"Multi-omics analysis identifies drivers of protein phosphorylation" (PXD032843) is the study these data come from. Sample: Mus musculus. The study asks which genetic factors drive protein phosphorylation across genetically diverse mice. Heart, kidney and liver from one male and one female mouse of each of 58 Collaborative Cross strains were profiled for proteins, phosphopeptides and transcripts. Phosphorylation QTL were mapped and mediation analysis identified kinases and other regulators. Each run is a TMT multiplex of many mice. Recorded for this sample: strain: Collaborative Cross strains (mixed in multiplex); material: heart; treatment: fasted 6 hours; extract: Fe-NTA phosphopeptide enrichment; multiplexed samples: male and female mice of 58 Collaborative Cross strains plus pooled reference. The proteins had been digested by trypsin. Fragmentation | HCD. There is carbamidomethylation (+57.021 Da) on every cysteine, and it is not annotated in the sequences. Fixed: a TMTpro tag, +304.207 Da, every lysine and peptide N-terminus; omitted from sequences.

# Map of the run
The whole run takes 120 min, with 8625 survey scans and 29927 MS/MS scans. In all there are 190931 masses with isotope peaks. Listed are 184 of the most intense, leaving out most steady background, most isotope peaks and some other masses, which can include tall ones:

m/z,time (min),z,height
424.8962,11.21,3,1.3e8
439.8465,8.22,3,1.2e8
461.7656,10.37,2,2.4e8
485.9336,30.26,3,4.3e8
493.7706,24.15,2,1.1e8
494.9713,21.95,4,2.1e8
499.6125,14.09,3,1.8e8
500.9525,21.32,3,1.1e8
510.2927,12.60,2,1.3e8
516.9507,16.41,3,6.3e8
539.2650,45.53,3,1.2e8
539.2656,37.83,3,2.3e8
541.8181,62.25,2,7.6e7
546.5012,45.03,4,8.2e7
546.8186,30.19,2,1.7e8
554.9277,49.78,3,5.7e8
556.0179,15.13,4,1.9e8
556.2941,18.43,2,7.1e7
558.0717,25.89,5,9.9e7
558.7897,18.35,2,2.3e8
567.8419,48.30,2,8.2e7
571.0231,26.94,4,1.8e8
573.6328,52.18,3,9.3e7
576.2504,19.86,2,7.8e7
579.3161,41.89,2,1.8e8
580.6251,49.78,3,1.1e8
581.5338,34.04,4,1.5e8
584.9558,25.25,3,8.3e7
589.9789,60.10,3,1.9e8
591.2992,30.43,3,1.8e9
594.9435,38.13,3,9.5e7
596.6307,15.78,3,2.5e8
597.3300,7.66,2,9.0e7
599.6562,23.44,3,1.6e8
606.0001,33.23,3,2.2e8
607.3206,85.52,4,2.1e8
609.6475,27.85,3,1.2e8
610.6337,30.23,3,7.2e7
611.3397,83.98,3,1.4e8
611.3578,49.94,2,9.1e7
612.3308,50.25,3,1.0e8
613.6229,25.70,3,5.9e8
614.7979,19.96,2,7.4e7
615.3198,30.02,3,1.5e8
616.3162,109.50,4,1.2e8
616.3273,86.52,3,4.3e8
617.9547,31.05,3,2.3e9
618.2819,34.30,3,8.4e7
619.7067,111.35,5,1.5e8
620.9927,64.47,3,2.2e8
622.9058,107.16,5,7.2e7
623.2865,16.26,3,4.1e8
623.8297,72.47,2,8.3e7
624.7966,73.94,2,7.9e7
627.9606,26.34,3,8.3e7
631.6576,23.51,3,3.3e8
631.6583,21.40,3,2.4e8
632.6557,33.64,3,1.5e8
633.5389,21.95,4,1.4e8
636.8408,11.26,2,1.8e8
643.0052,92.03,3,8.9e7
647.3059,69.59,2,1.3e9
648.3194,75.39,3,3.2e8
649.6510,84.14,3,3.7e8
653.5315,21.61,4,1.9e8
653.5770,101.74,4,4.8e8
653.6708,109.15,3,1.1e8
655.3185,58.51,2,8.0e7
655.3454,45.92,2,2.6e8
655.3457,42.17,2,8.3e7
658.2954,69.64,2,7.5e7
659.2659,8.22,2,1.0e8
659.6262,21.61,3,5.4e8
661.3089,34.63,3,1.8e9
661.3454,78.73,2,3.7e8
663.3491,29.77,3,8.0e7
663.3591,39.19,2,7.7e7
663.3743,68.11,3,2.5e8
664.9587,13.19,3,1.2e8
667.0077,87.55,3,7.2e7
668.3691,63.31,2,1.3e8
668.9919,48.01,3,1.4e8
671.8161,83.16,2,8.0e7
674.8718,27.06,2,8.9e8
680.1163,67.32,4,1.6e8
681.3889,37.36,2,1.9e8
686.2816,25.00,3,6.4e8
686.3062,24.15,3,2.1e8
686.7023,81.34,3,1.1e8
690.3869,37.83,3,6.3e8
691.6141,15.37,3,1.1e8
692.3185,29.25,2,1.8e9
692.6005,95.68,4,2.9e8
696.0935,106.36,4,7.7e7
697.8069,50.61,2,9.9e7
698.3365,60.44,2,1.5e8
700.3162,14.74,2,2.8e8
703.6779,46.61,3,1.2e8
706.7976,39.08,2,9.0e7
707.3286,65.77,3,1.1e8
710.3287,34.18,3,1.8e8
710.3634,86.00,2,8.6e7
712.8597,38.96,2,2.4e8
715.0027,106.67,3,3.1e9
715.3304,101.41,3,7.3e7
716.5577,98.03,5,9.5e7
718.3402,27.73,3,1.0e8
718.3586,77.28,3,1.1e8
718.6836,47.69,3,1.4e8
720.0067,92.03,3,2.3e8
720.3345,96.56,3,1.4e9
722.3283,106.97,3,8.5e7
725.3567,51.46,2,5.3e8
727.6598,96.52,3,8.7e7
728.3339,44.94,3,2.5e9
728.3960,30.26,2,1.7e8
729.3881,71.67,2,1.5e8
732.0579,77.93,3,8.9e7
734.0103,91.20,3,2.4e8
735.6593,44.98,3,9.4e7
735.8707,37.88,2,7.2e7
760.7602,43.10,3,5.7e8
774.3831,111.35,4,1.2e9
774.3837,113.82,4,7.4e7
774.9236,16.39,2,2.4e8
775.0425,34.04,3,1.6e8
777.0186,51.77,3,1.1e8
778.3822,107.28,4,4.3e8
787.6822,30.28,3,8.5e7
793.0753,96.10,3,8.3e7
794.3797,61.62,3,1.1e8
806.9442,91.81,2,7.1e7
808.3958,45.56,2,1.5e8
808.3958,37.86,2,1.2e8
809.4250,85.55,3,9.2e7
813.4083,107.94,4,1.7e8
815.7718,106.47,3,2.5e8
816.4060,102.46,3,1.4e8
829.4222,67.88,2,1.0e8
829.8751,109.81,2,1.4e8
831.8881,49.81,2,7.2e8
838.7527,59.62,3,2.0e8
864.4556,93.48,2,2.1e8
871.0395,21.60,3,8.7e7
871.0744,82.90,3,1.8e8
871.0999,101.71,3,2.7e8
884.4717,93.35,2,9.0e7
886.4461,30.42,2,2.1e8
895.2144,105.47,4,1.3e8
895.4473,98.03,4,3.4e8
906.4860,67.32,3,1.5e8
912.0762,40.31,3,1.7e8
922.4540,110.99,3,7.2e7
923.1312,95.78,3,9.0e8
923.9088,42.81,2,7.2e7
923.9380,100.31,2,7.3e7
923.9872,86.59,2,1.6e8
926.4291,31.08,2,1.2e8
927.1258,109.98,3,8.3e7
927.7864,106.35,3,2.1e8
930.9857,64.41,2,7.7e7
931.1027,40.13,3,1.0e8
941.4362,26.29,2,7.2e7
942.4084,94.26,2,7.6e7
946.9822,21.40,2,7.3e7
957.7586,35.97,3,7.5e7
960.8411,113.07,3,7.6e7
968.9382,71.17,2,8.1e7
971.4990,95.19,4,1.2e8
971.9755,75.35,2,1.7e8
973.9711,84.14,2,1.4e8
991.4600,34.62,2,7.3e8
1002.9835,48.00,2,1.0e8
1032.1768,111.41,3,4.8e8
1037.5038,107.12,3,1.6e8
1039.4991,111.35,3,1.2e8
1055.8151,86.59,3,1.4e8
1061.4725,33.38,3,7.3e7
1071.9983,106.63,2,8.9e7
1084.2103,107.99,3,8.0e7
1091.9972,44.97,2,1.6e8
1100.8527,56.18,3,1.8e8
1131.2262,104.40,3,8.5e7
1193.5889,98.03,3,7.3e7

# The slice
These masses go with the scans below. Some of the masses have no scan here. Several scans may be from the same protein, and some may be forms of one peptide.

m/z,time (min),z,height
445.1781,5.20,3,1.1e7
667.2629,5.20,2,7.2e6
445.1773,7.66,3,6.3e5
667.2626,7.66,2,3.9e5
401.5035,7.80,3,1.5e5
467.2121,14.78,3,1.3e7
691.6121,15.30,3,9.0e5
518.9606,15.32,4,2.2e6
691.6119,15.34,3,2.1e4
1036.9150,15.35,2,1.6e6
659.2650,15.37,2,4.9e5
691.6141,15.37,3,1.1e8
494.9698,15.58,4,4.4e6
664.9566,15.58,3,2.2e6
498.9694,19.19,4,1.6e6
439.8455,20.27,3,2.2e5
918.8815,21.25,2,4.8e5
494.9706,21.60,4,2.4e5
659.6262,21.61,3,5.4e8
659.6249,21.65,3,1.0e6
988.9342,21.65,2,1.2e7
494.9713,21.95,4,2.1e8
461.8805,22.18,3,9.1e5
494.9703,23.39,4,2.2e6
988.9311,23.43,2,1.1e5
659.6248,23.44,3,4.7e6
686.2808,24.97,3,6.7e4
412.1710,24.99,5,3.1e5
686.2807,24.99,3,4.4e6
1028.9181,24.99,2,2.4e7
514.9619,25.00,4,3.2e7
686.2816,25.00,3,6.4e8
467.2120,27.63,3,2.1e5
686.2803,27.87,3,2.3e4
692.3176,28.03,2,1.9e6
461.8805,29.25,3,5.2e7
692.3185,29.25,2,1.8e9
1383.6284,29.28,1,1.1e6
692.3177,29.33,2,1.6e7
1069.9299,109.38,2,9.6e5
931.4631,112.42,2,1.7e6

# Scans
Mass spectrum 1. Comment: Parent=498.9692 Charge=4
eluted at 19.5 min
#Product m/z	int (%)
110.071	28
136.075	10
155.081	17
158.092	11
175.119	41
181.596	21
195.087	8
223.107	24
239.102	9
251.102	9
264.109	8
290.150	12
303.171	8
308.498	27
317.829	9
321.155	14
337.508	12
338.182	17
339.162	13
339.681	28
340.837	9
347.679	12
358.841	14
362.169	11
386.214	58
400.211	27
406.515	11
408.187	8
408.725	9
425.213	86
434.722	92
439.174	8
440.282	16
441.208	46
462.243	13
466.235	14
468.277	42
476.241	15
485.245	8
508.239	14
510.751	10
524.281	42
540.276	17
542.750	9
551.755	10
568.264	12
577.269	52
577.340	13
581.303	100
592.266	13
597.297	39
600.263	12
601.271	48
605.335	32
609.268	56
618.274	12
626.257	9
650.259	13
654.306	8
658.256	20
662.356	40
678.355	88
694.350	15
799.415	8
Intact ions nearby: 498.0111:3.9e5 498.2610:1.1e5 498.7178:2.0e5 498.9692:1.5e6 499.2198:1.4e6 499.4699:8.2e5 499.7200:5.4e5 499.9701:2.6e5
Fragment matches:
m/z 175.119: y1
m/z 338.182: y2
m/z 425.213: y3
m/z 524.281: y4
m/z 581.303: y5
m/z 678.355: y6
m/z 339.681: y6(2+)
m/z 468.277: b1
m/z 605.335: b2
m/z 303.171: b2(2+)
m/z 662.356: b3
m/z 799.415: b4
m/z 400.211: b4(2+)
m/z 658.256: b8(2+)
m/z 439.174: b8(3+)
m/z 158.092: y1-NH3
m/z 321.155: y2-NH3
m/z 408.187: y3-NH3
m/z 434.722: b5-H3PO4(2+)
m/z 508.239: b6-H3PO4(2+)
m/z 551.755: b7-H3PO4(2+)
m/z 609.268: b8-H3PO4(2+)
m/z 440.282: a1
m/z 577.340: a2
m/z 155.081: int. PG
m/z 195.087: int. HG
m/z 223.107: int. SY-CO
m/z 251.102: int. SY
m/z 110.071: imm H
m/z 136.075: imm Y
Ranking:
1. YHGHS(+79.97)M(+15.99)SDPGVSYR (0.98)
Protein: Pyruvate dehydrogenase E1 component subunit alpha, somatic form, mitochondrial (Pdha1, P35486)

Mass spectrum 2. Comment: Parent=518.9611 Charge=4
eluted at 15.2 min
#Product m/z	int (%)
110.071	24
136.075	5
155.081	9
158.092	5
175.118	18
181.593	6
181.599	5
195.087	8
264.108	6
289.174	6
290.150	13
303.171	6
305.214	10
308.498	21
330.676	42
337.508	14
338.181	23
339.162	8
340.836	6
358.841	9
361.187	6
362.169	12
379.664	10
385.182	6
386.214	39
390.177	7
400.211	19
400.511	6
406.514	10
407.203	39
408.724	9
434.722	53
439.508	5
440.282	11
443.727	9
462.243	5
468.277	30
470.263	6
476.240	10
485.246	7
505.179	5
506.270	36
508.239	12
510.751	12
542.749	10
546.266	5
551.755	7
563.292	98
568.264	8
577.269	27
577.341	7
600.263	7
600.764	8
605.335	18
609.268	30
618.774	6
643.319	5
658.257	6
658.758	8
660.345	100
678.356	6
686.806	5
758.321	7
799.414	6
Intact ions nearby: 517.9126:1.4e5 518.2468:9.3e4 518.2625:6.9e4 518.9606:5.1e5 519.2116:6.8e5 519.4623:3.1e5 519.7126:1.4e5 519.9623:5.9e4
Relative to scan 1, this peptide measures about 79.97 Da heavier. The peaks in common include that scan's b1, b2, b2(2+), b4, b4(2+), b8(2+), y1 and y2. Shifted by that mass, divided by the ion's charge: that scan's y3 to 505.179, y6 to 758.321, y6(2+) to 379.664.
Fragment matches:
m/z 175.118: y1
m/z 338.181: y2
m/z 505.179: y3
m/z 758.321: y6
m/z 379.664: y6(2+)
m/z 468.277: b1
m/z 605.335: b2
m/z 303.171: b2(2+)
m/z 799.414: b4
m/z 400.211: b4(2+)
m/z 658.257: b8(2+)
m/z 158.092: y1-NH3
m/z 407.203: y3-H3PO4
m/z 506.270: y4-H3PO4
m/z 563.292: y5-H3PO4
m/z 660.345: y6-H3PO4
m/z 330.676: y6-H3PO4(2+)
m/z 434.722: b5-H3PO4(2+)
m/z 508.239: b6-H3PO4(2+)
m/z 551.755: b7-H3PO4(2+)
m/z 609.268: b8-H3PO4(2+)
m/z 440.282: a1
m/z 577.341: a2
m/z 155.081: int. PG
m/z 195.087: int. HG
m/z 110.071: imm H
m/z 136.075: imm Y
m/z 305.214: whole tag
m/z 658.758: b8(2+) isotope
Ranking:
1. YHGHS(+79.97)M(+15.99)SDPGVS(+79.97)YR (0.90)
2. YHGHSM(+15.99)S(+79.97)DPGVS(+79.97)YR (0.05)
These differ only in where the modification sits.
Protein: Pyruvate dehydrogenase E1 component subunit alpha, somatic form, mitochondrial (Pdha1, P35486)

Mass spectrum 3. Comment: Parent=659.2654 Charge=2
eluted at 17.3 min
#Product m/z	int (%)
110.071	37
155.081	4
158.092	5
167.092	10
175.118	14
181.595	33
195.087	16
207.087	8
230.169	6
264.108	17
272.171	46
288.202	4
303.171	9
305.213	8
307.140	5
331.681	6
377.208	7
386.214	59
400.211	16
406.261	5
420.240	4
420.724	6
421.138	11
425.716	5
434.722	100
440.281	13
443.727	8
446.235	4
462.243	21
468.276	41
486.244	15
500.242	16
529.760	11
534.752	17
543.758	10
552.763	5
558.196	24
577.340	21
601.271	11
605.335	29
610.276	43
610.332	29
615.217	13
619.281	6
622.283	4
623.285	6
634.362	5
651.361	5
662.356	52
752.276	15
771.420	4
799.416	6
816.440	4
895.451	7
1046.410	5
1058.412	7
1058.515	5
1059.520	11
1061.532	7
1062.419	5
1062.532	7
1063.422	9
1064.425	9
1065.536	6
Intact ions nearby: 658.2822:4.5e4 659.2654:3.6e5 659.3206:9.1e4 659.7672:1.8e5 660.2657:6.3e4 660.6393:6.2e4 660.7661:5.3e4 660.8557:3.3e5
Relative to scan 1, this peptide measures about 675.33 Da lighter. Recurring here: that scan's b1, b2, b3, b4 and b4(2+).
Fragment matches:
m/z 468.276: b1
m/z 605.335: b2
m/z 662.356: b3
m/z 799.416: b4
m/z 400.211: b4(2+)
m/z 421.138: y4-H3PO4
m/z 558.196: y5-H3PO4
m/z 615.217: y6-H3PO4
m/z 752.276: y7-H3PO4
m/z 434.722: b5-H3PO4(2+)
m/z 500.242: b6-H3PO4(2+)
m/z 543.758: b7-H3PO4(2+)
m/z 440.281: a1
m/z 577.340: a2
m/z 634.362: a3
m/z 771.420: a4
m/z 610.276: prec-H3PO4(2+)
m/z 167.092: int. HG-CO
m/z 195.087: int. HG
m/z 110.071: imm H
m/z 305.213: whole tag
Ranking:
1. YHGHS(+79.97)MSD (0.90)
2. YHGHSMS(+79.97)D (0.10)
These differ only in where the modification sits.
Protein: Pyruvate dehydrogenase E1 component subunit alpha, somatic form, mitochondrial (Pdha1, P35486) (or a close relative)

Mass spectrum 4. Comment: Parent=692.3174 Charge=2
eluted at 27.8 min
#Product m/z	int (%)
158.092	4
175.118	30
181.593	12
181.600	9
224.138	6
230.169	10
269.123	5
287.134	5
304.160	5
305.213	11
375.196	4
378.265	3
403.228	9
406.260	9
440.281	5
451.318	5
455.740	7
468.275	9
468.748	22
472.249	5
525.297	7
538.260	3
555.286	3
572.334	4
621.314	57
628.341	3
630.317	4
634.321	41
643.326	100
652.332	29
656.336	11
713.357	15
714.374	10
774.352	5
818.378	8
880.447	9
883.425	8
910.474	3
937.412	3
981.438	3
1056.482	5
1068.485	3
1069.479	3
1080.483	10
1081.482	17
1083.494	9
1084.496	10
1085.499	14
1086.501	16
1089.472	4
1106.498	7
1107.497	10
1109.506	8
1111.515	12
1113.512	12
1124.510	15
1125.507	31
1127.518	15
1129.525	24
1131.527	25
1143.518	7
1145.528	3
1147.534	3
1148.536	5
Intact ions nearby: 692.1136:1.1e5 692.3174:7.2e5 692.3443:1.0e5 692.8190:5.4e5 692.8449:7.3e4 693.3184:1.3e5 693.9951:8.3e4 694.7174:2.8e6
Fragment matches:
m/z 175.118: y1
m/z 304.160: y2
m/z 403.228: y3
m/z 468.275: b1
m/z 525.297: b2
m/z 656.336: b3
m/z 713.357: b4
m/z 158.092: y1-NH3
m/z 287.134: y2-NH3
m/z 472.249: y4-H3PO4
m/z 630.317: y6-H3PO4
m/z 818.378: y8-H3PO4
m/z 883.425: b6-H3PO4
m/z 440.281: a1
m/z 628.341: a3
m/z 643.326: prec-H3PO4(2+)
m/z 305.213: whole tag
Ranking:
1. YGMGTS(+79.97)VER (0.95)
Protein: Pyruvate dehydrogenase E1 component subunit alpha, somatic form, mitochondrial (Pdha1, P35486)

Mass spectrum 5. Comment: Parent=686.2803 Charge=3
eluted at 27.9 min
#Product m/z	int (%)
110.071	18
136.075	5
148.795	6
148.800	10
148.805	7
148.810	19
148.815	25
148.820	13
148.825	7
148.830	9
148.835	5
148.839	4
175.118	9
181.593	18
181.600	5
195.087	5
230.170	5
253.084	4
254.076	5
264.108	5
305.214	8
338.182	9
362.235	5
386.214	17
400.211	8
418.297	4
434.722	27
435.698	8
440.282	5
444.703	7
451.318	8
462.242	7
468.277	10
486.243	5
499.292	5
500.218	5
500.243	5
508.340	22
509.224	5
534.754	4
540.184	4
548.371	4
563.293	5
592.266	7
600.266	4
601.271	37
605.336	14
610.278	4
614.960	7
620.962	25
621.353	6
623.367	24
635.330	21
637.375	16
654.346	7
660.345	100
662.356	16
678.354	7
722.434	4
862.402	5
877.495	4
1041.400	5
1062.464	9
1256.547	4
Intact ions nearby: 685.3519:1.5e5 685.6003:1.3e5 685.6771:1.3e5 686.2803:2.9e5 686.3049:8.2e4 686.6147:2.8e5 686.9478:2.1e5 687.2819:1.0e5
Compared with scan 2, this peptide measures about 16.00 Da lighter. The peaks in common include that scan's b1, b2, b4(2+), y1 and y2.
Fragment matches:
m/z 175.118: y1
m/z 338.182: y2
m/z 468.277: b1
m/z 605.336: b2
m/z 662.356: b3
m/z 400.211: b4(2+)
m/z 563.293: y5-H3PO4
m/z 660.345: y6-H3PO4
m/z 862.402: y8-H3PO4
m/z 434.722: b5-H3PO4(2+)
m/z 500.243: b6-H3PO4(2+)
m/z 601.271: b8-H3PO4(2+)
m/z 440.282: a1
m/z 110.071: imm H
m/z 136.075: imm Y
m/z 305.214: whole tag
Ranking:
1. YHGHS(+79.97)MSDPGVS(+79.97)YR (0.99)
Protein: Pyruvate dehydrogenase E1 component subunit alpha, somatic form, mitochondrial (Pdha1, P35486)

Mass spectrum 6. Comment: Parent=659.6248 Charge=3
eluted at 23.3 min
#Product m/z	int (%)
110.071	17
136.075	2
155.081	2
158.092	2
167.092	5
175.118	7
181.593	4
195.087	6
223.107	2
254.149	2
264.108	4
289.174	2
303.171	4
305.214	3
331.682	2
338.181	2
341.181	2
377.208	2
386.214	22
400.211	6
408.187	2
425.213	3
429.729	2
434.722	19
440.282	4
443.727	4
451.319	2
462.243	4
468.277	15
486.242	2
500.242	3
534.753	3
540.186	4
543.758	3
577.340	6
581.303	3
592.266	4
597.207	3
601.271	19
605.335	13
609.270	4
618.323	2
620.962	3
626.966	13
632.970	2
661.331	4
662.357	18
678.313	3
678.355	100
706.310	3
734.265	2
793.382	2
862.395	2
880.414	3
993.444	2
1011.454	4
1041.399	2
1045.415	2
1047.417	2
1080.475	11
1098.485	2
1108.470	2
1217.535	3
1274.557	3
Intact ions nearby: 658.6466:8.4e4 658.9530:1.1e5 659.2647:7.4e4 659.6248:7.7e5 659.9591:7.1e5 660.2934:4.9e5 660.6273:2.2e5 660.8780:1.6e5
Compared with scan 5, the neutral mass is about 79.97 Da lighter. The peaks in common include scan 5's b1, b2, b3, b4(2+), y1 and y2.
Fragment matches:
m/z 175.118: y1
m/z 338.181: y2
m/z 425.213: y3
m/z 581.303: y5
m/z 678.355: y6
m/z 793.382: y7
m/z 880.414: y8
m/z 1011.454: y9
m/z 468.277: b1
m/z 605.335: b2
m/z 303.171: b2(2+)
m/z 662.357: b3
m/z 331.682: b3(2+)
m/z 400.211: b4(2+)
m/z 158.092: y1-NH3
m/z 408.187: y3-NH3
m/z 661.331: y6-NH3
m/z 862.395: y8-H2O
m/z 993.444: y9-H2O
m/z 1080.475: y10-H3PO4
m/z 1217.535: y11-H3PO4
m/z 609.270: y11-H3PO4(2+)
m/z 1274.557: y12-H3PO4
m/z 706.310: y13-H3PO4(2+)
m/z 434.722: b5-H3PO4(2+)
m/z 500.242: b6-H3PO4(2+)
m/z 543.758: b7-H3PO4(2+)
m/z 601.271: b8-H3PO4(2+)
m/z 678.313: b10-H3PO4(2+)
m/z 440.282: a1
m/z 577.340: a2
m/z 626.966: prec-H3PO4(3+)
m/z 155.081: int. PG
m/z 167.092: int. HG-CO
m/z 195.087: int. HG
m/z 254.149: int. PGV
m/z 341.181: int. PGVS
m/z 110.071: imm H
m/z 136.075: imm Y
m/z 305.214: whole tag
Ranking:
1. YHGHS(+79.97)MSDPGVSYR (0.99)
Protein: Pyruvate dehydrogenase E1 component subunit alpha, somatic form, mitochondrial (Pdha1, P35486)

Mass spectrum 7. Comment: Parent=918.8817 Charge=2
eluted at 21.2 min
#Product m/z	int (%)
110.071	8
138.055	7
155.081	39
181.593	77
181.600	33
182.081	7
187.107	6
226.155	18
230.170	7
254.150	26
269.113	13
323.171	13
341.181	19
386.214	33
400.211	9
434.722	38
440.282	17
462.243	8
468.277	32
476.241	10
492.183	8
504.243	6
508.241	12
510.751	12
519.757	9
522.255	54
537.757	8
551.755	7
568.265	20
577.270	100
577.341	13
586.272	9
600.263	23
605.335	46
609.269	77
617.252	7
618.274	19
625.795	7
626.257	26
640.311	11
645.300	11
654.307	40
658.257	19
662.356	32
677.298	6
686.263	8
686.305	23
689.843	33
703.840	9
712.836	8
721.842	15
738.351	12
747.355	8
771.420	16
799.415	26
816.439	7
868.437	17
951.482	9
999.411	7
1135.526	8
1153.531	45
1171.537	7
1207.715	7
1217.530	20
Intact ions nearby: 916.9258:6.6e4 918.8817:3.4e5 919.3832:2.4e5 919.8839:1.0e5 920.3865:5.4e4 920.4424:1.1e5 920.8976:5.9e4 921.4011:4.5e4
Relative to scan 1, the neutral mass is about 156.10 Da lighter. Recurring here: scan 1's b1, b2, b3, b4 and b8(2+). Shifted by that mass: scan 1's y2 to 182.081 (y1 here), y3 to 269.113 (y2 here), y6 to 522.255 (y5 here).
Fragment matches:
m/z 182.081: y1
m/z 269.113: y2
m/z 522.255: y5
m/z 468.277: b1
m/z 605.335: b2
m/z 662.356: b3
m/z 799.415: b4
m/z 658.257: b8(2+)
m/z 504.243: y5-H2O
m/z 868.437: b5-H3PO4
m/z 508.241: b6-H3PO4(2+)
m/z 551.755: b7-H3PO4(2+)
m/z 1217.530: b8-H3PO4
m/z 609.269: b8-H3PO4(2+)
m/z 686.305: b10-H3PO4(2+)
m/z 440.282: a1
m/z 577.341: a2
m/z 771.420: a4
m/z 254.150: int. PGV
m/z 341.181: int. PGVS
m/z 110.071: imm H
Ranking:
1. YHGHS(+79.97)M(+15.99)SDPGVSY (0.99)
Protein: Pyruvate dehydrogenase E1 component subunit alpha, somatic form, mitochondrial (Pdha1, P35486)

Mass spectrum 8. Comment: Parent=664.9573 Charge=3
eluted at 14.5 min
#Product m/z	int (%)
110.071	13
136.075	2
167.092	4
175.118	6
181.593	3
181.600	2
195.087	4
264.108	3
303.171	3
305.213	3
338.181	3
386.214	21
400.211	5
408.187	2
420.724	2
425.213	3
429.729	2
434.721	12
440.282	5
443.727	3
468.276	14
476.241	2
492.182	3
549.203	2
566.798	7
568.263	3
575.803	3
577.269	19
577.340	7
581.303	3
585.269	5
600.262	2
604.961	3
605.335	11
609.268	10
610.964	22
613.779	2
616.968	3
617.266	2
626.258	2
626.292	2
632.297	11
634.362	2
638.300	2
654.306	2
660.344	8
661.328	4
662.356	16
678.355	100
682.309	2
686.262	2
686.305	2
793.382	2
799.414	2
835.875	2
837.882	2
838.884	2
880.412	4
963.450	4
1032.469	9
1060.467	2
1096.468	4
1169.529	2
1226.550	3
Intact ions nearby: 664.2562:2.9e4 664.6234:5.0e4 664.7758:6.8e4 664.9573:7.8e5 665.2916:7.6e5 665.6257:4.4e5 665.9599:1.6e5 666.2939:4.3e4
Same neutral mass as scan 1, at another charge, but 5 min earlier. Shared peaks include that scan's b3, b4, b4(2+), y1, y2, y3, y5 and y6.
Fragment matches:
m/z 175.118: y1
m/z 338.181: y2
m/z 425.213: y3
m/z 581.303: y5
m/z 678.355: y6
m/z 793.382: y7
m/z 880.412: y8
m/z 468.276: b1
m/z 605.335: b2
m/z 303.171: b2(2+)
m/z 662.356: b3
m/z 799.414: b4
m/z 400.211: b4(2+)
m/z 408.187: y3-NH3
m/z 660.344: y6-H2O
m/z 661.328: y6-NH3
m/z 963.450: y9-CH4SO
m/z 1096.468: y10-H3PO4
m/z 617.266: y11-H3PO4(2+)
m/z 434.721: b5-H3PO4(2+)
m/z 609.268: b8-H3PO4(2+)
m/z 686.305: b10-H3PO4(2+)
m/z 440.282: a1
m/z 577.340: a2
m/z 634.362: a3
m/z 632.297: prec-H3PO4(3+)
m/z 167.092: int. HG-CO
m/z 195.087: int. HG
m/z 110.071: imm H
m/z 136.075: imm Y
m/z 305.213: whole tag
Ranking:
1. YHGHS(+79.97)M(+15.99)SDPGVSYR (0.90)
2. YHGHSM(+15.99)S(+79.97)DPGVSYR (0.05)
These differ only in where the modification sits.
Protein: Pyruvate dehydrogenase E1 component subunit alpha, somatic form, mitochondrial (Pdha1, P35486)

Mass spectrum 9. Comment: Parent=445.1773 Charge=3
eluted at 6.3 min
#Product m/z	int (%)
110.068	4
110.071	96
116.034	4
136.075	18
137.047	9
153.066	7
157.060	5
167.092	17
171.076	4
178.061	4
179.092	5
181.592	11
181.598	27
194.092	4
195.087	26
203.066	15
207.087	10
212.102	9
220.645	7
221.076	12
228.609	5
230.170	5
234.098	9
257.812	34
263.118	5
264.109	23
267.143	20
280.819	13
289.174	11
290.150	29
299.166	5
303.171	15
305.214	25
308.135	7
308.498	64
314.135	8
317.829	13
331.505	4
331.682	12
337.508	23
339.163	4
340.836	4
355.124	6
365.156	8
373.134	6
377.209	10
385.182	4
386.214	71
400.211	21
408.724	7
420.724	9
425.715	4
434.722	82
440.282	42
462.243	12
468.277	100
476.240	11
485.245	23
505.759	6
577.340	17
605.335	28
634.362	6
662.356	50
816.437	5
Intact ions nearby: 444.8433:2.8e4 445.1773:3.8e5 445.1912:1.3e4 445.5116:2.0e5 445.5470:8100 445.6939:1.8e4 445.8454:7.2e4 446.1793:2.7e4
Compared with scan 3, the neutral mass is about 15.99 Da heavier. Shared peaks include that scan's b1, b2, b3 and b4(2+).
Fragment matches:
m/z 221.076: y2
m/z 468.277: b1
m/z 605.335: b2
m/z 303.171: b2(2+)
m/z 662.356: b3
m/z 331.682: b3(2+)
m/z 400.211: b4(2+)
m/z 116.034: y1-H2O
m/z 203.066: y2-H2O
m/z 434.722: b5-H3PO4(2+)
m/z 440.282: a1
m/z 577.340: a2
m/z 634.362: a3
m/z 167.092: int. HG-CO
m/z 195.087: int. HG
m/z 110.071: imm H
m/z 136.075: imm Y
m/z 305.214: whole tag
Ranking:
1. YHGHS(+79.97)M(+15.99)SD (0.95)
Protein: Pyruvate dehydrogenase E1 component subunit alpha, somatic form, mitochondrial (Pdha1, P35486) (or a close relative)

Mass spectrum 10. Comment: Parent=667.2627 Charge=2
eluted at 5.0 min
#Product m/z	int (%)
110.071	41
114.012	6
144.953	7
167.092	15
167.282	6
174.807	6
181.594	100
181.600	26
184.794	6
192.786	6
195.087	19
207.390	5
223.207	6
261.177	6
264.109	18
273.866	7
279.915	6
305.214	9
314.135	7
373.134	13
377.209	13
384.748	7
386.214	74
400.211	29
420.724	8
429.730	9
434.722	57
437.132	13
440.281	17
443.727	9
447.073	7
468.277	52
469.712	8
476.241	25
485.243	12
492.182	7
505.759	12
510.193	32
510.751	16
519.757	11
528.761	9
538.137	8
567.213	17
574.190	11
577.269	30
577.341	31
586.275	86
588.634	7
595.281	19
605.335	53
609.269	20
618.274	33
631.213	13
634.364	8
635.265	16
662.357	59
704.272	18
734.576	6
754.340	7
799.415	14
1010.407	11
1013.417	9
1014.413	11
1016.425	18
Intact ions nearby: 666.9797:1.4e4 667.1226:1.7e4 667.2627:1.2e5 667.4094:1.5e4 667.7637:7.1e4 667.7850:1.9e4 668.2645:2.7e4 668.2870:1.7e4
The same neutral mass as scan 9, in a different charge state. A modification may sit on another residue here, which would move the fragments between the two sites. Recurring here: scan 9's b1, b2, b3 and b4(2+).
Fragment matches:
m/z 468.277: b1
m/z 605.335: b2
m/z 662.357: b3
m/z 799.415: b4
m/z 400.211: b4(2+)
m/z 443.727: b5(2+)
m/z 437.132: y4-H3PO4
m/z 574.190: y5-H3PO4
m/z 631.213: y6-H3PO4
m/z 434.722: b5-H2O(2+)
m/z 440.281: a1
m/z 577.341: a2
m/z 634.364: a3
m/z 618.274: prec-H3PO4(2+)
m/z 635.265: prec-CH4SO(2+)
m/z 110.071: imm H
m/z 305.214: whole tag
Ranking:
1. YHGHSM(+15.99)S(+79.97)D (0.85)
2. YHGHS(+79.97)M(+15.99)SD (0.15)
These differ only in where the modification sits.
Protein: Pyruvate dehydrogenase E1 component subunit alpha, somatic form, mitochondrial (Pdha1, P35486) (or a close relative)

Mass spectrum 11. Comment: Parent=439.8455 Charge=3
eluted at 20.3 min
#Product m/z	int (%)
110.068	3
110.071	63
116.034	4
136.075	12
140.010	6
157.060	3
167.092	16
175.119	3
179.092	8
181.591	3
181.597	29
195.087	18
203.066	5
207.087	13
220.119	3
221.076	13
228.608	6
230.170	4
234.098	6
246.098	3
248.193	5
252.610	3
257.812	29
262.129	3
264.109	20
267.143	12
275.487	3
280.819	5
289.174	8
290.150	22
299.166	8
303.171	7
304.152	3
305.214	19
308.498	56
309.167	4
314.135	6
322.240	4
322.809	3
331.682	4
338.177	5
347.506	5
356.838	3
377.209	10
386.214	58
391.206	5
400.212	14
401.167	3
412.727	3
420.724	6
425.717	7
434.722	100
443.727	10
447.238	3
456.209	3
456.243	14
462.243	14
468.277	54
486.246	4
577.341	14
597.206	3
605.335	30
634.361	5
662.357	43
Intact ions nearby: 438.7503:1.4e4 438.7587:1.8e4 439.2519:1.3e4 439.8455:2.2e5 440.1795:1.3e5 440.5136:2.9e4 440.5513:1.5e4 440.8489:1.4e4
Same neutral mass as scan 3, in a different charge state, but 3 min later. Recurring here: that scan's b1, b2, b3 and b4(2+).
Fragment matches:
m/z 221.076: y2
m/z 468.277: b1
m/z 605.335: b2
m/z 303.171: b2(2+)
m/z 662.357: b3
m/z 331.682: b3(2+)
m/z 400.212: b4(2+)
m/z 116.034: y1-H2O
m/z 203.066: y2-H2O
m/z 391.206: b4-H2O(2+)
m/z 434.722: b5-H3PO4(2+)
m/z 577.341: a2
m/z 634.361: a3
m/z 167.092: int. HG-CO
m/z 195.087: int. HG
m/z 110.071: imm H
m/z 136.075: imm Y
m/z 305.214: whole tag
Ranking:
1. YHGHS(+79.97)MSD (0.90)
2. YHGHSMS(+79.97)D (0.05)
These differ only in where the modification sits.
Protein: Pyruvate dehydrogenase E1 component subunit alpha, somatic form, mitochondrial (Pdha1, P35486) (or a close relative)

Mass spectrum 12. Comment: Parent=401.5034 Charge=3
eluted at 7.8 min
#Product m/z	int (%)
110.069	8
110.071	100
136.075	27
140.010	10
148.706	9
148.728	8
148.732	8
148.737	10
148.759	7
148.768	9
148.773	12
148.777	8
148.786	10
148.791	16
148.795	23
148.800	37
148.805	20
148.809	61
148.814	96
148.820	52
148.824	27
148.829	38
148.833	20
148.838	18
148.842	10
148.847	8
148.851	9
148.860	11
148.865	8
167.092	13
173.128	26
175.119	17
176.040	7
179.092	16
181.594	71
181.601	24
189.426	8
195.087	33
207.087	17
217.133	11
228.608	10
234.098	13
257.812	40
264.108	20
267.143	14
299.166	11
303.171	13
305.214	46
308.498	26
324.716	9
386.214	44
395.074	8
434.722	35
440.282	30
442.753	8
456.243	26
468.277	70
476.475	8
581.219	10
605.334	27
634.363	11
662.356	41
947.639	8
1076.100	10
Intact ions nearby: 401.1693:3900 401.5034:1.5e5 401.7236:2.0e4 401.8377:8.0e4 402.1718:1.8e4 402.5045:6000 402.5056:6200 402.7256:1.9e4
Against scan 11, this peptide measures about 115.03 Da lighter. The peaks in common include scan 11's b1, b2, b2(2+) and b3.
Fragment matches:
m/z 468.277: b1
m/z 605.334: b2
m/z 303.171: b2(2+)
m/z 662.356: b3
m/z 434.722: b5-H3PO4(2+)
m/z 440.282: a1
m/z 634.363: a3
m/z 110.071: imm H
m/z 136.075: imm Y
m/z 305.214: whole tag
Ranking:
1. YHGHS(+79.97)MS (0.80)
Protein: Pyruvate dehydrogenase E1 component subunit alpha, somatic form, mitochondrial (Pdha1, P35486) (or a close relative), if the peptide is right

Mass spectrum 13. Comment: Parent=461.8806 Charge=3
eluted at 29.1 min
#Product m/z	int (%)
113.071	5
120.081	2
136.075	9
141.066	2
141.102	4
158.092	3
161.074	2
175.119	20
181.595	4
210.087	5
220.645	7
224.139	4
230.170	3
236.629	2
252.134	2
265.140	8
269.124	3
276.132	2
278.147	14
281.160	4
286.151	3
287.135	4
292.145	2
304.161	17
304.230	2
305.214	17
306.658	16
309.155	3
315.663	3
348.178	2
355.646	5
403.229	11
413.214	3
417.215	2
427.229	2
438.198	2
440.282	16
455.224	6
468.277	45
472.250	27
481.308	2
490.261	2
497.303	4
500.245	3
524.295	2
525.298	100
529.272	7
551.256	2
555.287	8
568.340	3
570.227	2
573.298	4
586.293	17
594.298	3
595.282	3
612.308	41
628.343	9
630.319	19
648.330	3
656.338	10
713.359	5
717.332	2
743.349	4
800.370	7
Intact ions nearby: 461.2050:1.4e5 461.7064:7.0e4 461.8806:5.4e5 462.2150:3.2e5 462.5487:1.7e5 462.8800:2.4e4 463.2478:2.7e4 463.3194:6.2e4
Same neutral mass as scan 4, in a different charge state. Shared peaks include that scan's b1, b2, b3, b4, y1, y2 and y3.
Fragment matches:
m/z 175.119: y1
m/z 304.161: y2
m/z 403.229: y3
m/z 570.227: y4
m/z 468.277: b1
m/z 525.298: b2
m/z 656.338: b3
m/z 713.359: b4
m/z 158.092: y1-NH3
m/z 286.151: y2-H2O
m/z 287.135: y2-NH3
m/z 472.250: y4-H3PO4
m/z 236.629: y4-H3PO4(2+)
m/z 573.298: y5-H3PO4
m/z 630.319: y6-H3PO4
m/z 315.663: y6-H3PO4(2+)
m/z 355.646: y6-H2O(2+)
m/z 440.282: a1
m/z 497.303: a2
m/z 628.343: a3
m/z 136.075: imm Y
m/z 305.214: whole tag
Ranking:
1. YGMGTS(+79.97)VER (0.95)
Protein: Pyruvate dehydrogenase E1 component subunit alpha, somatic form, mitochondrial (Pdha1, P35486)

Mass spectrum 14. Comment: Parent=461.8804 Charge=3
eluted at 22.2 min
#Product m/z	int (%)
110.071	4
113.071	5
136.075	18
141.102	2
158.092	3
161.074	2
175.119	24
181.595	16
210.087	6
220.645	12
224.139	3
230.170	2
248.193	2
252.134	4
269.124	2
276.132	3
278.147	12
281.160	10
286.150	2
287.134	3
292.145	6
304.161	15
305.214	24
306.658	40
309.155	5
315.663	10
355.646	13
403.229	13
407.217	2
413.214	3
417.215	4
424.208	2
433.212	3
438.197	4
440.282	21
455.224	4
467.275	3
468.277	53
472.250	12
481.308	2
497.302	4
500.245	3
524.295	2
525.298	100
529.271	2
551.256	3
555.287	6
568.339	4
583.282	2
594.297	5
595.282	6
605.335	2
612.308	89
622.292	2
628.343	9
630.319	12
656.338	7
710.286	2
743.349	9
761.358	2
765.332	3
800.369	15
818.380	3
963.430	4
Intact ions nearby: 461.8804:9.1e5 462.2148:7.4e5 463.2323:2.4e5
The same precursor as scan 13, but 7 min earlier. Shared peaks include scan 13's b1, b2, b3, y1, y2 and y3.
Fragment matches:
m/z 175.119: y1
m/z 304.161: y2
m/z 403.229: y3
m/z 468.277: b1
m/z 525.298: b2
m/z 656.338: b3
m/z 158.092: y1-NH3
m/z 286.150: y2-H2O
m/z 287.134: y2-NH3
m/z 472.250: y4-H3PO4
m/z 630.319: y6-H3PO4
m/z 710.286: y6-H2O
m/z 315.663: y6-H3PO4(2+)
m/z 355.646: y6-H2O(2+)
m/z 761.358: y7-H3PO4
m/z 818.380: y8-H3PO4
m/z 440.282: a1
m/z 497.302: a2
m/z 628.343: a3
m/z 136.075: imm Y
m/z 305.214: whole tag
Ranking:
1. YGMGTS(+79.97)VER (0.95)
Protein: Pyruvate dehydrogenase E1 component subunit alpha, somatic form, mitochondrial (Pdha1, P35486)

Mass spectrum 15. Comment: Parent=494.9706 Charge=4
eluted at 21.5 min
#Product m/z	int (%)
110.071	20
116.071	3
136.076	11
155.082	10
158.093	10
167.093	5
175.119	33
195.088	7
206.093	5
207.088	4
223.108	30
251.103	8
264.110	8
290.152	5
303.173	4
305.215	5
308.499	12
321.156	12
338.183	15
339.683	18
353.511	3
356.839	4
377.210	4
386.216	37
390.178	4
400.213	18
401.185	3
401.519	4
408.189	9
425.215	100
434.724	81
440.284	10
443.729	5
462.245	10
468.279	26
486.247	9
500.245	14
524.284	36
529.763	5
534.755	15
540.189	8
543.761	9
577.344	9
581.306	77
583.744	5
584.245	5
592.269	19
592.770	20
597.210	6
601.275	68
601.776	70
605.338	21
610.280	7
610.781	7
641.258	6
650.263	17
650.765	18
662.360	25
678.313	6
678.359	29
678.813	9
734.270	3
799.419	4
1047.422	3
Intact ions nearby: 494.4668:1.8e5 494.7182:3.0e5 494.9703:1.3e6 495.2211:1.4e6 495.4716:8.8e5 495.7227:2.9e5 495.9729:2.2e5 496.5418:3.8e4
The same neutral mass as scan 6, at another charge, but 2 min earlier. Recurring here: scan 6's b2(2+), b3, b4(2+), y1, y2, y3, y5 and y6.
Fragment matches:
m/z 175.119: y1
m/z 338.183: y2
m/z 425.215: y3
m/z 524.284: y4
m/z 581.306: y5
m/z 678.359: y6
m/z 339.683: y6(2+)
m/z 468.279: b1
m/z 605.338: b2
m/z 303.173: b2(2+)
m/z 662.360: b3
m/z 799.419: b4
m/z 400.213: b4(2+)
m/z 650.263: b8(2+)
m/z 158.093: y1-NH3
m/z 321.156: y2-NH3
m/z 408.189: y3-NH3
m/z 434.724: b5-H3PO4(2+)
m/z 500.245: b6-H3PO4(2+)
m/z 543.761: b7-H3PO4(2+)
m/z 583.744: b7-H2O(2+)
m/z 601.275: b8-H3PO4(2+)
m/z 641.258: b8-H2O(2+)
m/z 678.313: b10-H3PO4(2+)
m/z 440.284: a1
m/z 577.344: a2
m/z 155.082: int. PG
m/z 167.093: int. HG-CO
m/z 195.088: int. HG
m/z 223.108: int. SY-CO
m/z 251.103: int. SY
m/z 110.071: imm H
m/z 136.076: imm Y
m/z 305.215: whole tag
m/z 584.245: b7-H2O(2+) isotope
m/z 601.776: b8-H3PO4(2+) isotope
m/z 650.765: b8(2+) isotope
m/z 678.813: b10-H3PO4(2+) isotope
Ranking:
1. YHGHS(+79.97)MSDPGVSYR (0.85)
2. YHGHSMS(+79.97)DPGVSYR (0.15)
These differ only in where the modification sits.
Protein: Pyruvate dehydrogenase E1 component subunit alpha, somatic form, mitochondrial (Pdha1, P35486)

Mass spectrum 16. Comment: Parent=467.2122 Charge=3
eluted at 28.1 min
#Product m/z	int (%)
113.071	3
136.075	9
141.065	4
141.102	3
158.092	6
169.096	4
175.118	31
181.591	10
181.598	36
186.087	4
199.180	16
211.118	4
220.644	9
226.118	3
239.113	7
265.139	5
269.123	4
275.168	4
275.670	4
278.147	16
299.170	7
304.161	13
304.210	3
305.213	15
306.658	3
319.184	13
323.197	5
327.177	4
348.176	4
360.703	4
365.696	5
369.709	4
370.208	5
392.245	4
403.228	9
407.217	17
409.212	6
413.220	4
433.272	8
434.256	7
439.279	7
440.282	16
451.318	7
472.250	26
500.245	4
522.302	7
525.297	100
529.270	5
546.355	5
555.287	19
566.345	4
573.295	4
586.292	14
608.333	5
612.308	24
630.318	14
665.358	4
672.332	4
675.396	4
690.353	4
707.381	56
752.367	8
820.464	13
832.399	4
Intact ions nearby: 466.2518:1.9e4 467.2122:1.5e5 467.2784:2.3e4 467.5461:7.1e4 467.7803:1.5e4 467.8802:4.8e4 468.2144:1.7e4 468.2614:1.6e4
Relative to scan 4, the neutral mass is about 15.99 Da heavier. Recurring here: that scan's b2, y1, y2 and y3. Moved by the same mass: scan 4's b3 to 672.332.
Fragment matches:
m/z 175.118: y1
m/z 304.161: y2
m/z 403.228: y3
m/z 525.297: b2
m/z 672.332: b3
m/z 158.092: y1-NH3
m/z 472.250: y4-H3PO4
m/z 573.295: y5-H3PO4
m/z 630.318: y6-H3PO4
m/z 608.333: b3-CH4SO
m/z 665.358: b4-CH4SO
m/z 440.282: a1
m/z 136.075: imm Y
m/z 305.213: whole tag
Ranking:
1. YGM(+15.99)GTS(+79.97)VER (0.95)
Protein: Pyruvate dehydrogenase E1 component subunit alpha, somatic form, mitochondrial (Pdha1, P35486)

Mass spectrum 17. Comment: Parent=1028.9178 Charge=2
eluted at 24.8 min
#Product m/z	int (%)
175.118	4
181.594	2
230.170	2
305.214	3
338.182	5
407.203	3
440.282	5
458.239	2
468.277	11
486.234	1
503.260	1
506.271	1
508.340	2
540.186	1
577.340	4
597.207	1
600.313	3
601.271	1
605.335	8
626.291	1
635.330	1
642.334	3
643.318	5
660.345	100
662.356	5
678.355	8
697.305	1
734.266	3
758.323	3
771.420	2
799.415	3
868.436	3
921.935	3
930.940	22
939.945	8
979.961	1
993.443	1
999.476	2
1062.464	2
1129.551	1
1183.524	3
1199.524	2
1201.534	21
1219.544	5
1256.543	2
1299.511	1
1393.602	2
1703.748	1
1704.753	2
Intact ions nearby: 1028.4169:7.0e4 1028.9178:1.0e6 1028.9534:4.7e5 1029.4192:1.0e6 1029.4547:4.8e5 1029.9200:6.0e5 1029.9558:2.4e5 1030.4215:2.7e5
The same neutral mass as scan 5, in a different charge state, but 3 min earlier. Shared peaks include that scan's b1, b2, b3, y1 and y2.
Fragment matches:
m/z 175.118: y1
m/z 338.182: y2
m/z 758.323: y6
m/z 468.277: b1
m/z 605.335: b2
m/z 662.356: b3
m/z 799.415: b4
m/z 1299.511: b8
m/z 407.203: y3-H3PO4
m/z 506.271: y4-H3PO4
m/z 660.345: y6-H3PO4
m/z 993.443: y9-H3PO4
m/z 868.436: b5-H3PO4
m/z 999.476: b6-H3PO4
m/z 1201.534: b8-H3PO4
m/z 601.271: b8-H3PO4(2+)
m/z 440.282: a1
m/z 577.340: a2
m/z 771.420: a4
m/z 305.214: whole tag
Ranking:
1. YHGHS(+79.97)MSDPGVS(+79.97)YR (0.99)
Protein: Pyruvate dehydrogenase E1 component subunit alpha, somatic form, mitochondrial (Pdha1, P35486)

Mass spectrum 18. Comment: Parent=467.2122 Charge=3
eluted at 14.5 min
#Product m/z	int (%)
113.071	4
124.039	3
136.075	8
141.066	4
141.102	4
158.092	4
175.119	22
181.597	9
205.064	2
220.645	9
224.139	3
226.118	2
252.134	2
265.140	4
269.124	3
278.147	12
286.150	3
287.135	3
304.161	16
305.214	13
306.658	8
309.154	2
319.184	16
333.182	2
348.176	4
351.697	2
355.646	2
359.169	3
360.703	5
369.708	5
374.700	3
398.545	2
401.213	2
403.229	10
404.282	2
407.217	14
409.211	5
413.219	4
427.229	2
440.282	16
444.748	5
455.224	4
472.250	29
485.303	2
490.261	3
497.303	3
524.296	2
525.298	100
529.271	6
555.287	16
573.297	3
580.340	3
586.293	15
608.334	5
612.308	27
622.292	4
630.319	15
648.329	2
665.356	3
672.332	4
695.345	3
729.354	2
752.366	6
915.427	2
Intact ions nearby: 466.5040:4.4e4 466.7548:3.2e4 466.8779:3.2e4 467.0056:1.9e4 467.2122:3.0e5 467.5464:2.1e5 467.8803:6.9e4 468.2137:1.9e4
Same precursor as scan 16, but 14 min earlier. Recurring here: scan 16's b2, b3, y1, y2 and y3.
Fragment matches:
m/z 175.119: y1
m/z 304.161: y2
m/z 403.229: y3
m/z 525.298: b2
m/z 672.332: b3
m/z 729.354: b4
m/z 158.092: y1-NH3
m/z 286.150: y2-H2O
m/z 287.135: y2-NH3
m/z 472.250: y4-H3PO4
m/z 573.297: y5-H3PO4
m/z 630.319: y6-H3PO4
m/z 355.646: y6-H2O(2+)
m/z 608.334: b3-CH4SO
m/z 665.356: b4-CH4SO
m/z 440.282: a1
m/z 497.303: a2
m/z 205.064: int. GM(+15.99)
m/z 136.075: imm Y
m/z 305.214: whole tag
Ranking:
1. YGM(+15.99)GTS(+79.97)VER (0.55)
2. YGM(+15.99)GT(+79.97)SVER (0.45)
These differ only in where the modification sits.
Protein: Pyruvate dehydrogenase E1 component subunit alpha, somatic form, mitochondrial (Pdha1, P35486)

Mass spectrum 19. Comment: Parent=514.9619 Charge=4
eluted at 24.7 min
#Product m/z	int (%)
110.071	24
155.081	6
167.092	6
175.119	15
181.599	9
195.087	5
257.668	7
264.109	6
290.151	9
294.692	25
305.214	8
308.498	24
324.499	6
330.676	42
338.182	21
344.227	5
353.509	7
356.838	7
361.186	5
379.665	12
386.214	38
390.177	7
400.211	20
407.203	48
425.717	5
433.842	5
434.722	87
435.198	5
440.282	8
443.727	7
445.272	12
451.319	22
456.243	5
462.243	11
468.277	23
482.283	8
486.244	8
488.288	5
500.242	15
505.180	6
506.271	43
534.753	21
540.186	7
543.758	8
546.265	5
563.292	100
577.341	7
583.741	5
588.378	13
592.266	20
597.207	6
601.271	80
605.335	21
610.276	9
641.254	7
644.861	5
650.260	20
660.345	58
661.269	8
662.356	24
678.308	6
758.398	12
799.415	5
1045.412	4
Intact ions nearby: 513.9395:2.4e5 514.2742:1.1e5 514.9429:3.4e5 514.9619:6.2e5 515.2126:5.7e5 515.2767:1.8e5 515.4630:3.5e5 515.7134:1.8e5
Same neutral mass as scan 5, at another charge, but 3 min earlier. The peaks in common include that scan's b1, b2, b3, b4(2+), y1 and y2.
Fragment matches:
m/z 175.119: y1
m/z 338.182: y2
m/z 505.180: y3
m/z 661.269: y5
m/z 379.665: y6(2+)
m/z 468.277: b1
m/z 605.335: b2
m/z 662.356: b3
m/z 799.415: b4
m/z 400.211: b4(2+)
m/z 650.260: b8(2+)
m/z 433.842: b8(3+)
m/z 407.203: y3-H3PO4
m/z 506.271: y4-H3PO4
m/z 563.292: y5-H3PO4
m/z 660.345: y6-H3PO4
m/z 330.676: y6-H3PO4(2+)
m/z 434.722: b5-H3PO4(2+)
m/z 500.242: b6-H3PO4(2+)
m/z 543.758: b7-H3PO4(2+)
m/z 583.741: b7-H2O(2+)
m/z 601.271: b8-H3PO4(2+)
m/z 641.254: b8-H2O(2+)
m/z 678.308: b10-H3PO4(2+)
m/z 440.282: a1
m/z 577.341: a2
m/z 155.081: int. PG
m/z 167.092: int. HG-CO
m/z 195.087: int. HG
m/z 110.071: imm H
m/z 305.214: whole tag
Ranking:
1. YHGHS(+79.97)MSDPGVS(+79.97)YR (0.95)
Protein: Pyruvate dehydrogenase E1 component subunit alpha, somatic form, mitochondrial (Pdha1, P35486)

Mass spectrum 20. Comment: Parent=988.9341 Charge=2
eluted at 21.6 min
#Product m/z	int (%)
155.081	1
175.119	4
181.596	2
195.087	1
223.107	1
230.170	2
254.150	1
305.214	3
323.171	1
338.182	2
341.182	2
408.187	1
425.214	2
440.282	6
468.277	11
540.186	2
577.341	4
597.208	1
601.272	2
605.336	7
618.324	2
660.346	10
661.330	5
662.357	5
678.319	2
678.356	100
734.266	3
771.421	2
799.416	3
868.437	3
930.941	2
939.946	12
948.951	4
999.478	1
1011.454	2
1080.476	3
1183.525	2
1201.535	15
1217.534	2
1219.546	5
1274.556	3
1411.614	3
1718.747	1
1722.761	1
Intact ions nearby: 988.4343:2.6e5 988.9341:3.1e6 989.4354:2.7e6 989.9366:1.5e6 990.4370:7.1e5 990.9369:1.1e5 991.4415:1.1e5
The same neutral mass as scan 15, at another charge and at about the same time. Shared peaks include scan 15's b1, b2, b3, b4, y1, y2, y3 and y6.
Fragment matches:
m/z 175.119: y1
m/z 338.182: y2
m/z 425.214: y3
m/z 678.356: y6
m/z 1011.454: y9
m/z 468.277: b1
m/z 605.336: b2
m/z 662.357: b3
m/z 799.416: b4
m/z 408.187: y3-NH3
m/z 660.346: y6-H2O
m/z 661.330: y6-NH3
m/z 1080.476: y10-H3PO4
m/z 1217.534: y11-H3PO4
m/z 1274.556: y12-H3PO4
m/z 1411.614: y13-H3PO4
m/z 868.437: b5-H3PO4
m/z 999.478: b6-H3PO4
m/z 1201.535: b8-H3PO4
m/z 601.272: b8-H3PO4(2+)
m/z 440.282: a1
m/z 577.341: a2
m/z 771.421: a4
m/z 939.946: prec-H3PO4(2+)
m/z 155.081: int. PG
m/z 195.087: int. HG
m/z 254.150: int. PGV
m/z 341.182: int. PGVS
m/z 305.214: whole tag
Ranking:
1. YHGHS(+79.97)MSDPGVSYR (0.99)
Protein: Pyruvate dehydrogenase E1 component subunit alpha, somatic form, mitochondrial (Pdha1, P35486)

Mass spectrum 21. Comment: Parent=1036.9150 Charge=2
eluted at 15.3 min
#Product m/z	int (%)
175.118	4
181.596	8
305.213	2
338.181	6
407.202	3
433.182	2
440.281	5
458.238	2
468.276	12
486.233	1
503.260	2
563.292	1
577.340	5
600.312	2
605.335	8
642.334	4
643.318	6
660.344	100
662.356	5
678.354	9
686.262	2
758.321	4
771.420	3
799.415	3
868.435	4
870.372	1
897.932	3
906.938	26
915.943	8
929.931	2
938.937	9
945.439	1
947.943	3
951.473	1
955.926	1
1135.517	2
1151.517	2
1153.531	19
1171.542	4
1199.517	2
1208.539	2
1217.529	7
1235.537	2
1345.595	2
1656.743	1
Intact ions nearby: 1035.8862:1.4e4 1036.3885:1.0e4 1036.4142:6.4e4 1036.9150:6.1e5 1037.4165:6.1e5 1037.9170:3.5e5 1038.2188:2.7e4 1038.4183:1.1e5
The same neutral mass as scan 2, in a different charge state and at about the same time. The peaks in common include scan 2's b1, b2, b4, y1, y2 and y6.
Fragment matches:
m/z 175.118: y1
m/z 338.181: y2
m/z 758.321: y6
m/z 468.276: b1
m/z 605.335: b2
m/z 662.356: b3
m/z 799.415: b4
m/z 407.202: y3-H3PO4
m/z 563.292: y5-H3PO4
m/z 660.344: y6-H3PO4
m/z 868.435: b5-H3PO4
m/z 1217.529: b8-H3PO4
m/z 440.281: a1
m/z 577.340: a2
m/z 771.420: a4
m/z 305.213: whole tag
Ranking:
1. YHGHS(+79.97)M(+15.99)SDPGVS(+79.97)YR (0.80)
2. YHGHSM(+15.99)S(+79.97)DPGVS(+79.97)YR (0.15)
These differ only in where the modification sits.
Protein: Pyruvate dehydrogenase E1 component subunit alpha, somatic form, mitochondrial (Pdha1, P35486)

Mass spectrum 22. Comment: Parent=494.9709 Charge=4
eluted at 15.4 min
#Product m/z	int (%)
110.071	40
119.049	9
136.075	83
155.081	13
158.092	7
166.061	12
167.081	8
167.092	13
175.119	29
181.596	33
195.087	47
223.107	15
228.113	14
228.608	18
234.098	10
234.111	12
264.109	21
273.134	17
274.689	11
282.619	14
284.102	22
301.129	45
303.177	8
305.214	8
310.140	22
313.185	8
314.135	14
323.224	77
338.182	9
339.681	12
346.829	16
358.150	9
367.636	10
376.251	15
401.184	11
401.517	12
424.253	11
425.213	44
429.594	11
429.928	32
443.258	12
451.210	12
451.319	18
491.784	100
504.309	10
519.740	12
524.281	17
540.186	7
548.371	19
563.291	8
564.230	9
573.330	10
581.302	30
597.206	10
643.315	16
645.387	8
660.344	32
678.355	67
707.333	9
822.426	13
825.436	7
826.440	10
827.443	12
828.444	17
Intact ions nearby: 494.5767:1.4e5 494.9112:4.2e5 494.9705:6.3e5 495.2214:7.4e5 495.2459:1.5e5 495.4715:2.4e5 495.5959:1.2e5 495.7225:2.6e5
Fragment matches:
m/z 175.119: y1
m/z 338.182: y2
m/z 425.213: y3
m/z 524.281: y4
m/z 581.302: y5
m/z 678.355: y6
m/z 339.681: y6(2+)
m/z 158.092: y1-NH3
m/z 563.291: y5-H2O
m/z 660.344: y6-H2O
m/z 110.071: imm H
m/z 136.075: imm Y
m/z 305.214: whole tag
Ranking:
1. Y(+79.97)HGHSMSDPGVSYR (0.40)
2. YHGHS(+79.97)MSDPGVSYR (0.25)
3. YHGHSMS(+79.97)DPGVSYR (0.25)
These differ only in where the modification sits.
Protein: Pyruvate dehydrogenase E1 component subunit alpha, somatic form, mitochondrial (Pdha1, P35486)

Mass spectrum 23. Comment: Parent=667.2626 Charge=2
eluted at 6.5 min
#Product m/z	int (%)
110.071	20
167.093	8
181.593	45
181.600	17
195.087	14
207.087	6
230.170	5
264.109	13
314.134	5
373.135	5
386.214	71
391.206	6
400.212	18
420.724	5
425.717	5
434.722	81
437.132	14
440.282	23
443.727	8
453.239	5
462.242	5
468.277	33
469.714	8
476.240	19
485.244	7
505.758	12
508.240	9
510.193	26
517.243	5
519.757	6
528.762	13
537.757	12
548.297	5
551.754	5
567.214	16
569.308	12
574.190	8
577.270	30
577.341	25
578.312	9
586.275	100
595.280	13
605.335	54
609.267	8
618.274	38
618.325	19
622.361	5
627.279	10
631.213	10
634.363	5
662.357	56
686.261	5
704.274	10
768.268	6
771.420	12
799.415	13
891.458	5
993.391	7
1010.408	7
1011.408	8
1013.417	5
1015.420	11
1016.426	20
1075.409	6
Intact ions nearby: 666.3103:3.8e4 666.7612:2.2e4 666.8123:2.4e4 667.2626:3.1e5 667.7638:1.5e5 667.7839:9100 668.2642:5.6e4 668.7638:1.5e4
Same precursor as scan 10, but 2 min later. The peaks in common include that scan's b1, b2, b3, b4, b4(2+) and b5(2+).
Fragment matches:
m/z 468.277: b1
m/z 605.335: b2
m/z 662.357: b3
m/z 799.415: b4
m/z 400.212: b4(2+)
m/z 443.727: b5(2+)
m/z 517.243: b6(2+)
m/z 437.132: y4-H3PO4
m/z 574.190: y5-H3PO4
m/z 631.213: y6-H3PO4
m/z 768.268: y7-H3PO4
m/z 391.206: b4-H2O(2+)
m/z 434.722: b5-H2O(2+)
m/z 508.240: b6-H2O(2+)
m/z 551.754: b7-H3PO4(2+)
m/z 440.282: a1
m/z 577.341: a2
m/z 634.363: a3
m/z 771.420: a4
m/z 618.274: prec-H3PO4(2+)
m/z 167.093: int. HG-CO
m/z 195.087: int. HG
m/z 110.071: imm H
Ranking:
1. YHGHSM(+15.99)S(+79.97)D (0.75)
2. YHGHS(+79.97)M(+15.99)SD (0.25)
These differ only in where the modification sits.
Protein: Pyruvate dehydrogenase E1 component subunit alpha, somatic form, mitochondrial (Pdha1, P35486) (or a close relative)

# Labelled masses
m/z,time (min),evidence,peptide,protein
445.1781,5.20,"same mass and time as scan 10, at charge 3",YHGHSM(+15.99)S(+79.97)D (site uncertain),Pdha1 (or a close relative)
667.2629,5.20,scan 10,YHGHSM(+15.99)S(+79.97)D (site uncertain),Pdha1 (or a close relative)
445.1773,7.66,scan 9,YHGHS(+79.97)M(+15.99)SD,Pdha1 (or a close relative)
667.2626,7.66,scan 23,YHGHSM(+15.99)S(+79.97)D (site uncertain),Pdha1 (or a close relative)
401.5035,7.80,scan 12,YHGHS(+79.97)MS (uncertain),"Pdha1 (or a close relative), if the peptide is right"
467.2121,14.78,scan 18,YGM(+15.99)GTS(+79.97)VER (site uncertain),Pdha1
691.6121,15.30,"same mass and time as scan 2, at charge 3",YHGHS(+79.97)M(+15.99)SDPGVS(+79.97)YR (site uncertain),Pdha1
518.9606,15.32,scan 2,YHGHS(+79.97)M(+15.99)SDPGVS(+79.97)YR (site uncertain),Pdha1
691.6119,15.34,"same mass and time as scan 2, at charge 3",YHGHS(+79.97)M(+15.99)SDPGVS(+79.97)YR (site uncertain),Pdha1
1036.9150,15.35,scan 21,YHGHS(+79.97)M(+15.99)SDPGVS(+79.97)YR (site uncertain),Pdha1
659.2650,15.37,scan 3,YHGHS(+79.97)MSD (site uncertain),Pdha1 (or a close relative)
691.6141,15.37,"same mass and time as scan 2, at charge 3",YHGHS(+79.97)M(+15.99)SDPGVS(+79.97)YR (site uncertain),Pdha1
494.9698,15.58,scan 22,Y(+79.97)HGHSMSDPGVSYR (site uncertain),Pdha1
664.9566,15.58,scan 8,YHGHS(+79.97)M(+15.99)SDPGVSYR (site uncertain),Pdha1
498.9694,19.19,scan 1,YHGHS(+79.97)M(+15.99)SDPGVSYR,Pdha1
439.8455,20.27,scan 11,YHGHS(+79.97)MSD (site uncertain),Pdha1 (or a close relative)
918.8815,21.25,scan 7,YHGHS(+79.97)M(+15.99)SDPGVSY,Pdha1
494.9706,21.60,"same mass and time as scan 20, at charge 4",YHGHS(+79.97)MSDPGVSYR,Pdha1
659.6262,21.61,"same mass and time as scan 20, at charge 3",YHGHS(+79.97)MSDPGVSYR,Pdha1
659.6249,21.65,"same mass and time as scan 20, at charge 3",YHGHS(+79.97)MSDPGVSYR,Pdha1
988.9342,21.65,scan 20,YHGHS(+79.97)MSDPGVSYR,Pdha1
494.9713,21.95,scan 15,YHGHS(+79.97)MSDPGVSYR (site uncertain),Pdha1
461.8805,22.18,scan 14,YGMGTS(+79.97)VER,Pdha1
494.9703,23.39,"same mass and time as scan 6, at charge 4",YHGHS(+79.97)MSDPGVSYR,Pdha1
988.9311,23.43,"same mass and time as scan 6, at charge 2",YHGHS(+79.97)MSDPGVSYR,Pdha1
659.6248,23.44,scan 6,YHGHS(+79.97)MSDPGVSYR,Pdha1
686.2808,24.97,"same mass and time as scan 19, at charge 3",YHGHS(+79.97)MSDPGVS(+79.97)YR,Pdha1
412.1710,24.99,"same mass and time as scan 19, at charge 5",YHGHS(+79.97)MSDPGVS(+79.97)YR,Pdha1
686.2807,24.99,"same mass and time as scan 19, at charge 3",YHGHS(+79.97)MSDPGVS(+79.97)YR,Pdha1
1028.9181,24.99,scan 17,YHGHS(+79.97)MSDPGVS(+79.97)YR,Pdha1
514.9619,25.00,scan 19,YHGHS(+79.97)MSDPGVS(+79.97)YR,Pdha1
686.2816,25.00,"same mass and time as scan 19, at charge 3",YHGHS(+79.97)MSDPGVS(+79.97)YR,Pdha1
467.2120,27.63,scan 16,YGM(+15.99)GTS(+79.97)VER,Pdha1
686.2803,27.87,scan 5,YHGHS(+79.97)MSDPGVS(+79.97)YR,Pdha1
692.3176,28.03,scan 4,YGMGTS(+79.97)VER,Pdha1
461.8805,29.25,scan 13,YGMGTS(+79.97)VER,Pdha1
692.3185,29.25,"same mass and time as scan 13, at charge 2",YGMGTS(+79.97)VER,Pdha1
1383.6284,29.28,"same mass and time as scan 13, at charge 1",YGMGTS(+79.97)VER,Pdha1
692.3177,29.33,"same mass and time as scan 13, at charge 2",YGMGTS(+79.97)VER,Pdha1
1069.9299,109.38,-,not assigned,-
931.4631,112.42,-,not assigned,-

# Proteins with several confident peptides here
- Scans 1, 2, 3, 4, 5, 6, 7, 8, 9, 10, 11, 13, 14, 15, 16, 17, 18, 19, 20, 21, 22 and 23: 4 peptides of Pyruvate dehydrogenase E1 component subunit alpha, somatic form, mitochondrial (Pdha1, P35486). These scans cover residues 227-235 and 289-302 of its 390 residues. 1 of the peptides could also come from a close relative. Scan 12 may belong here too.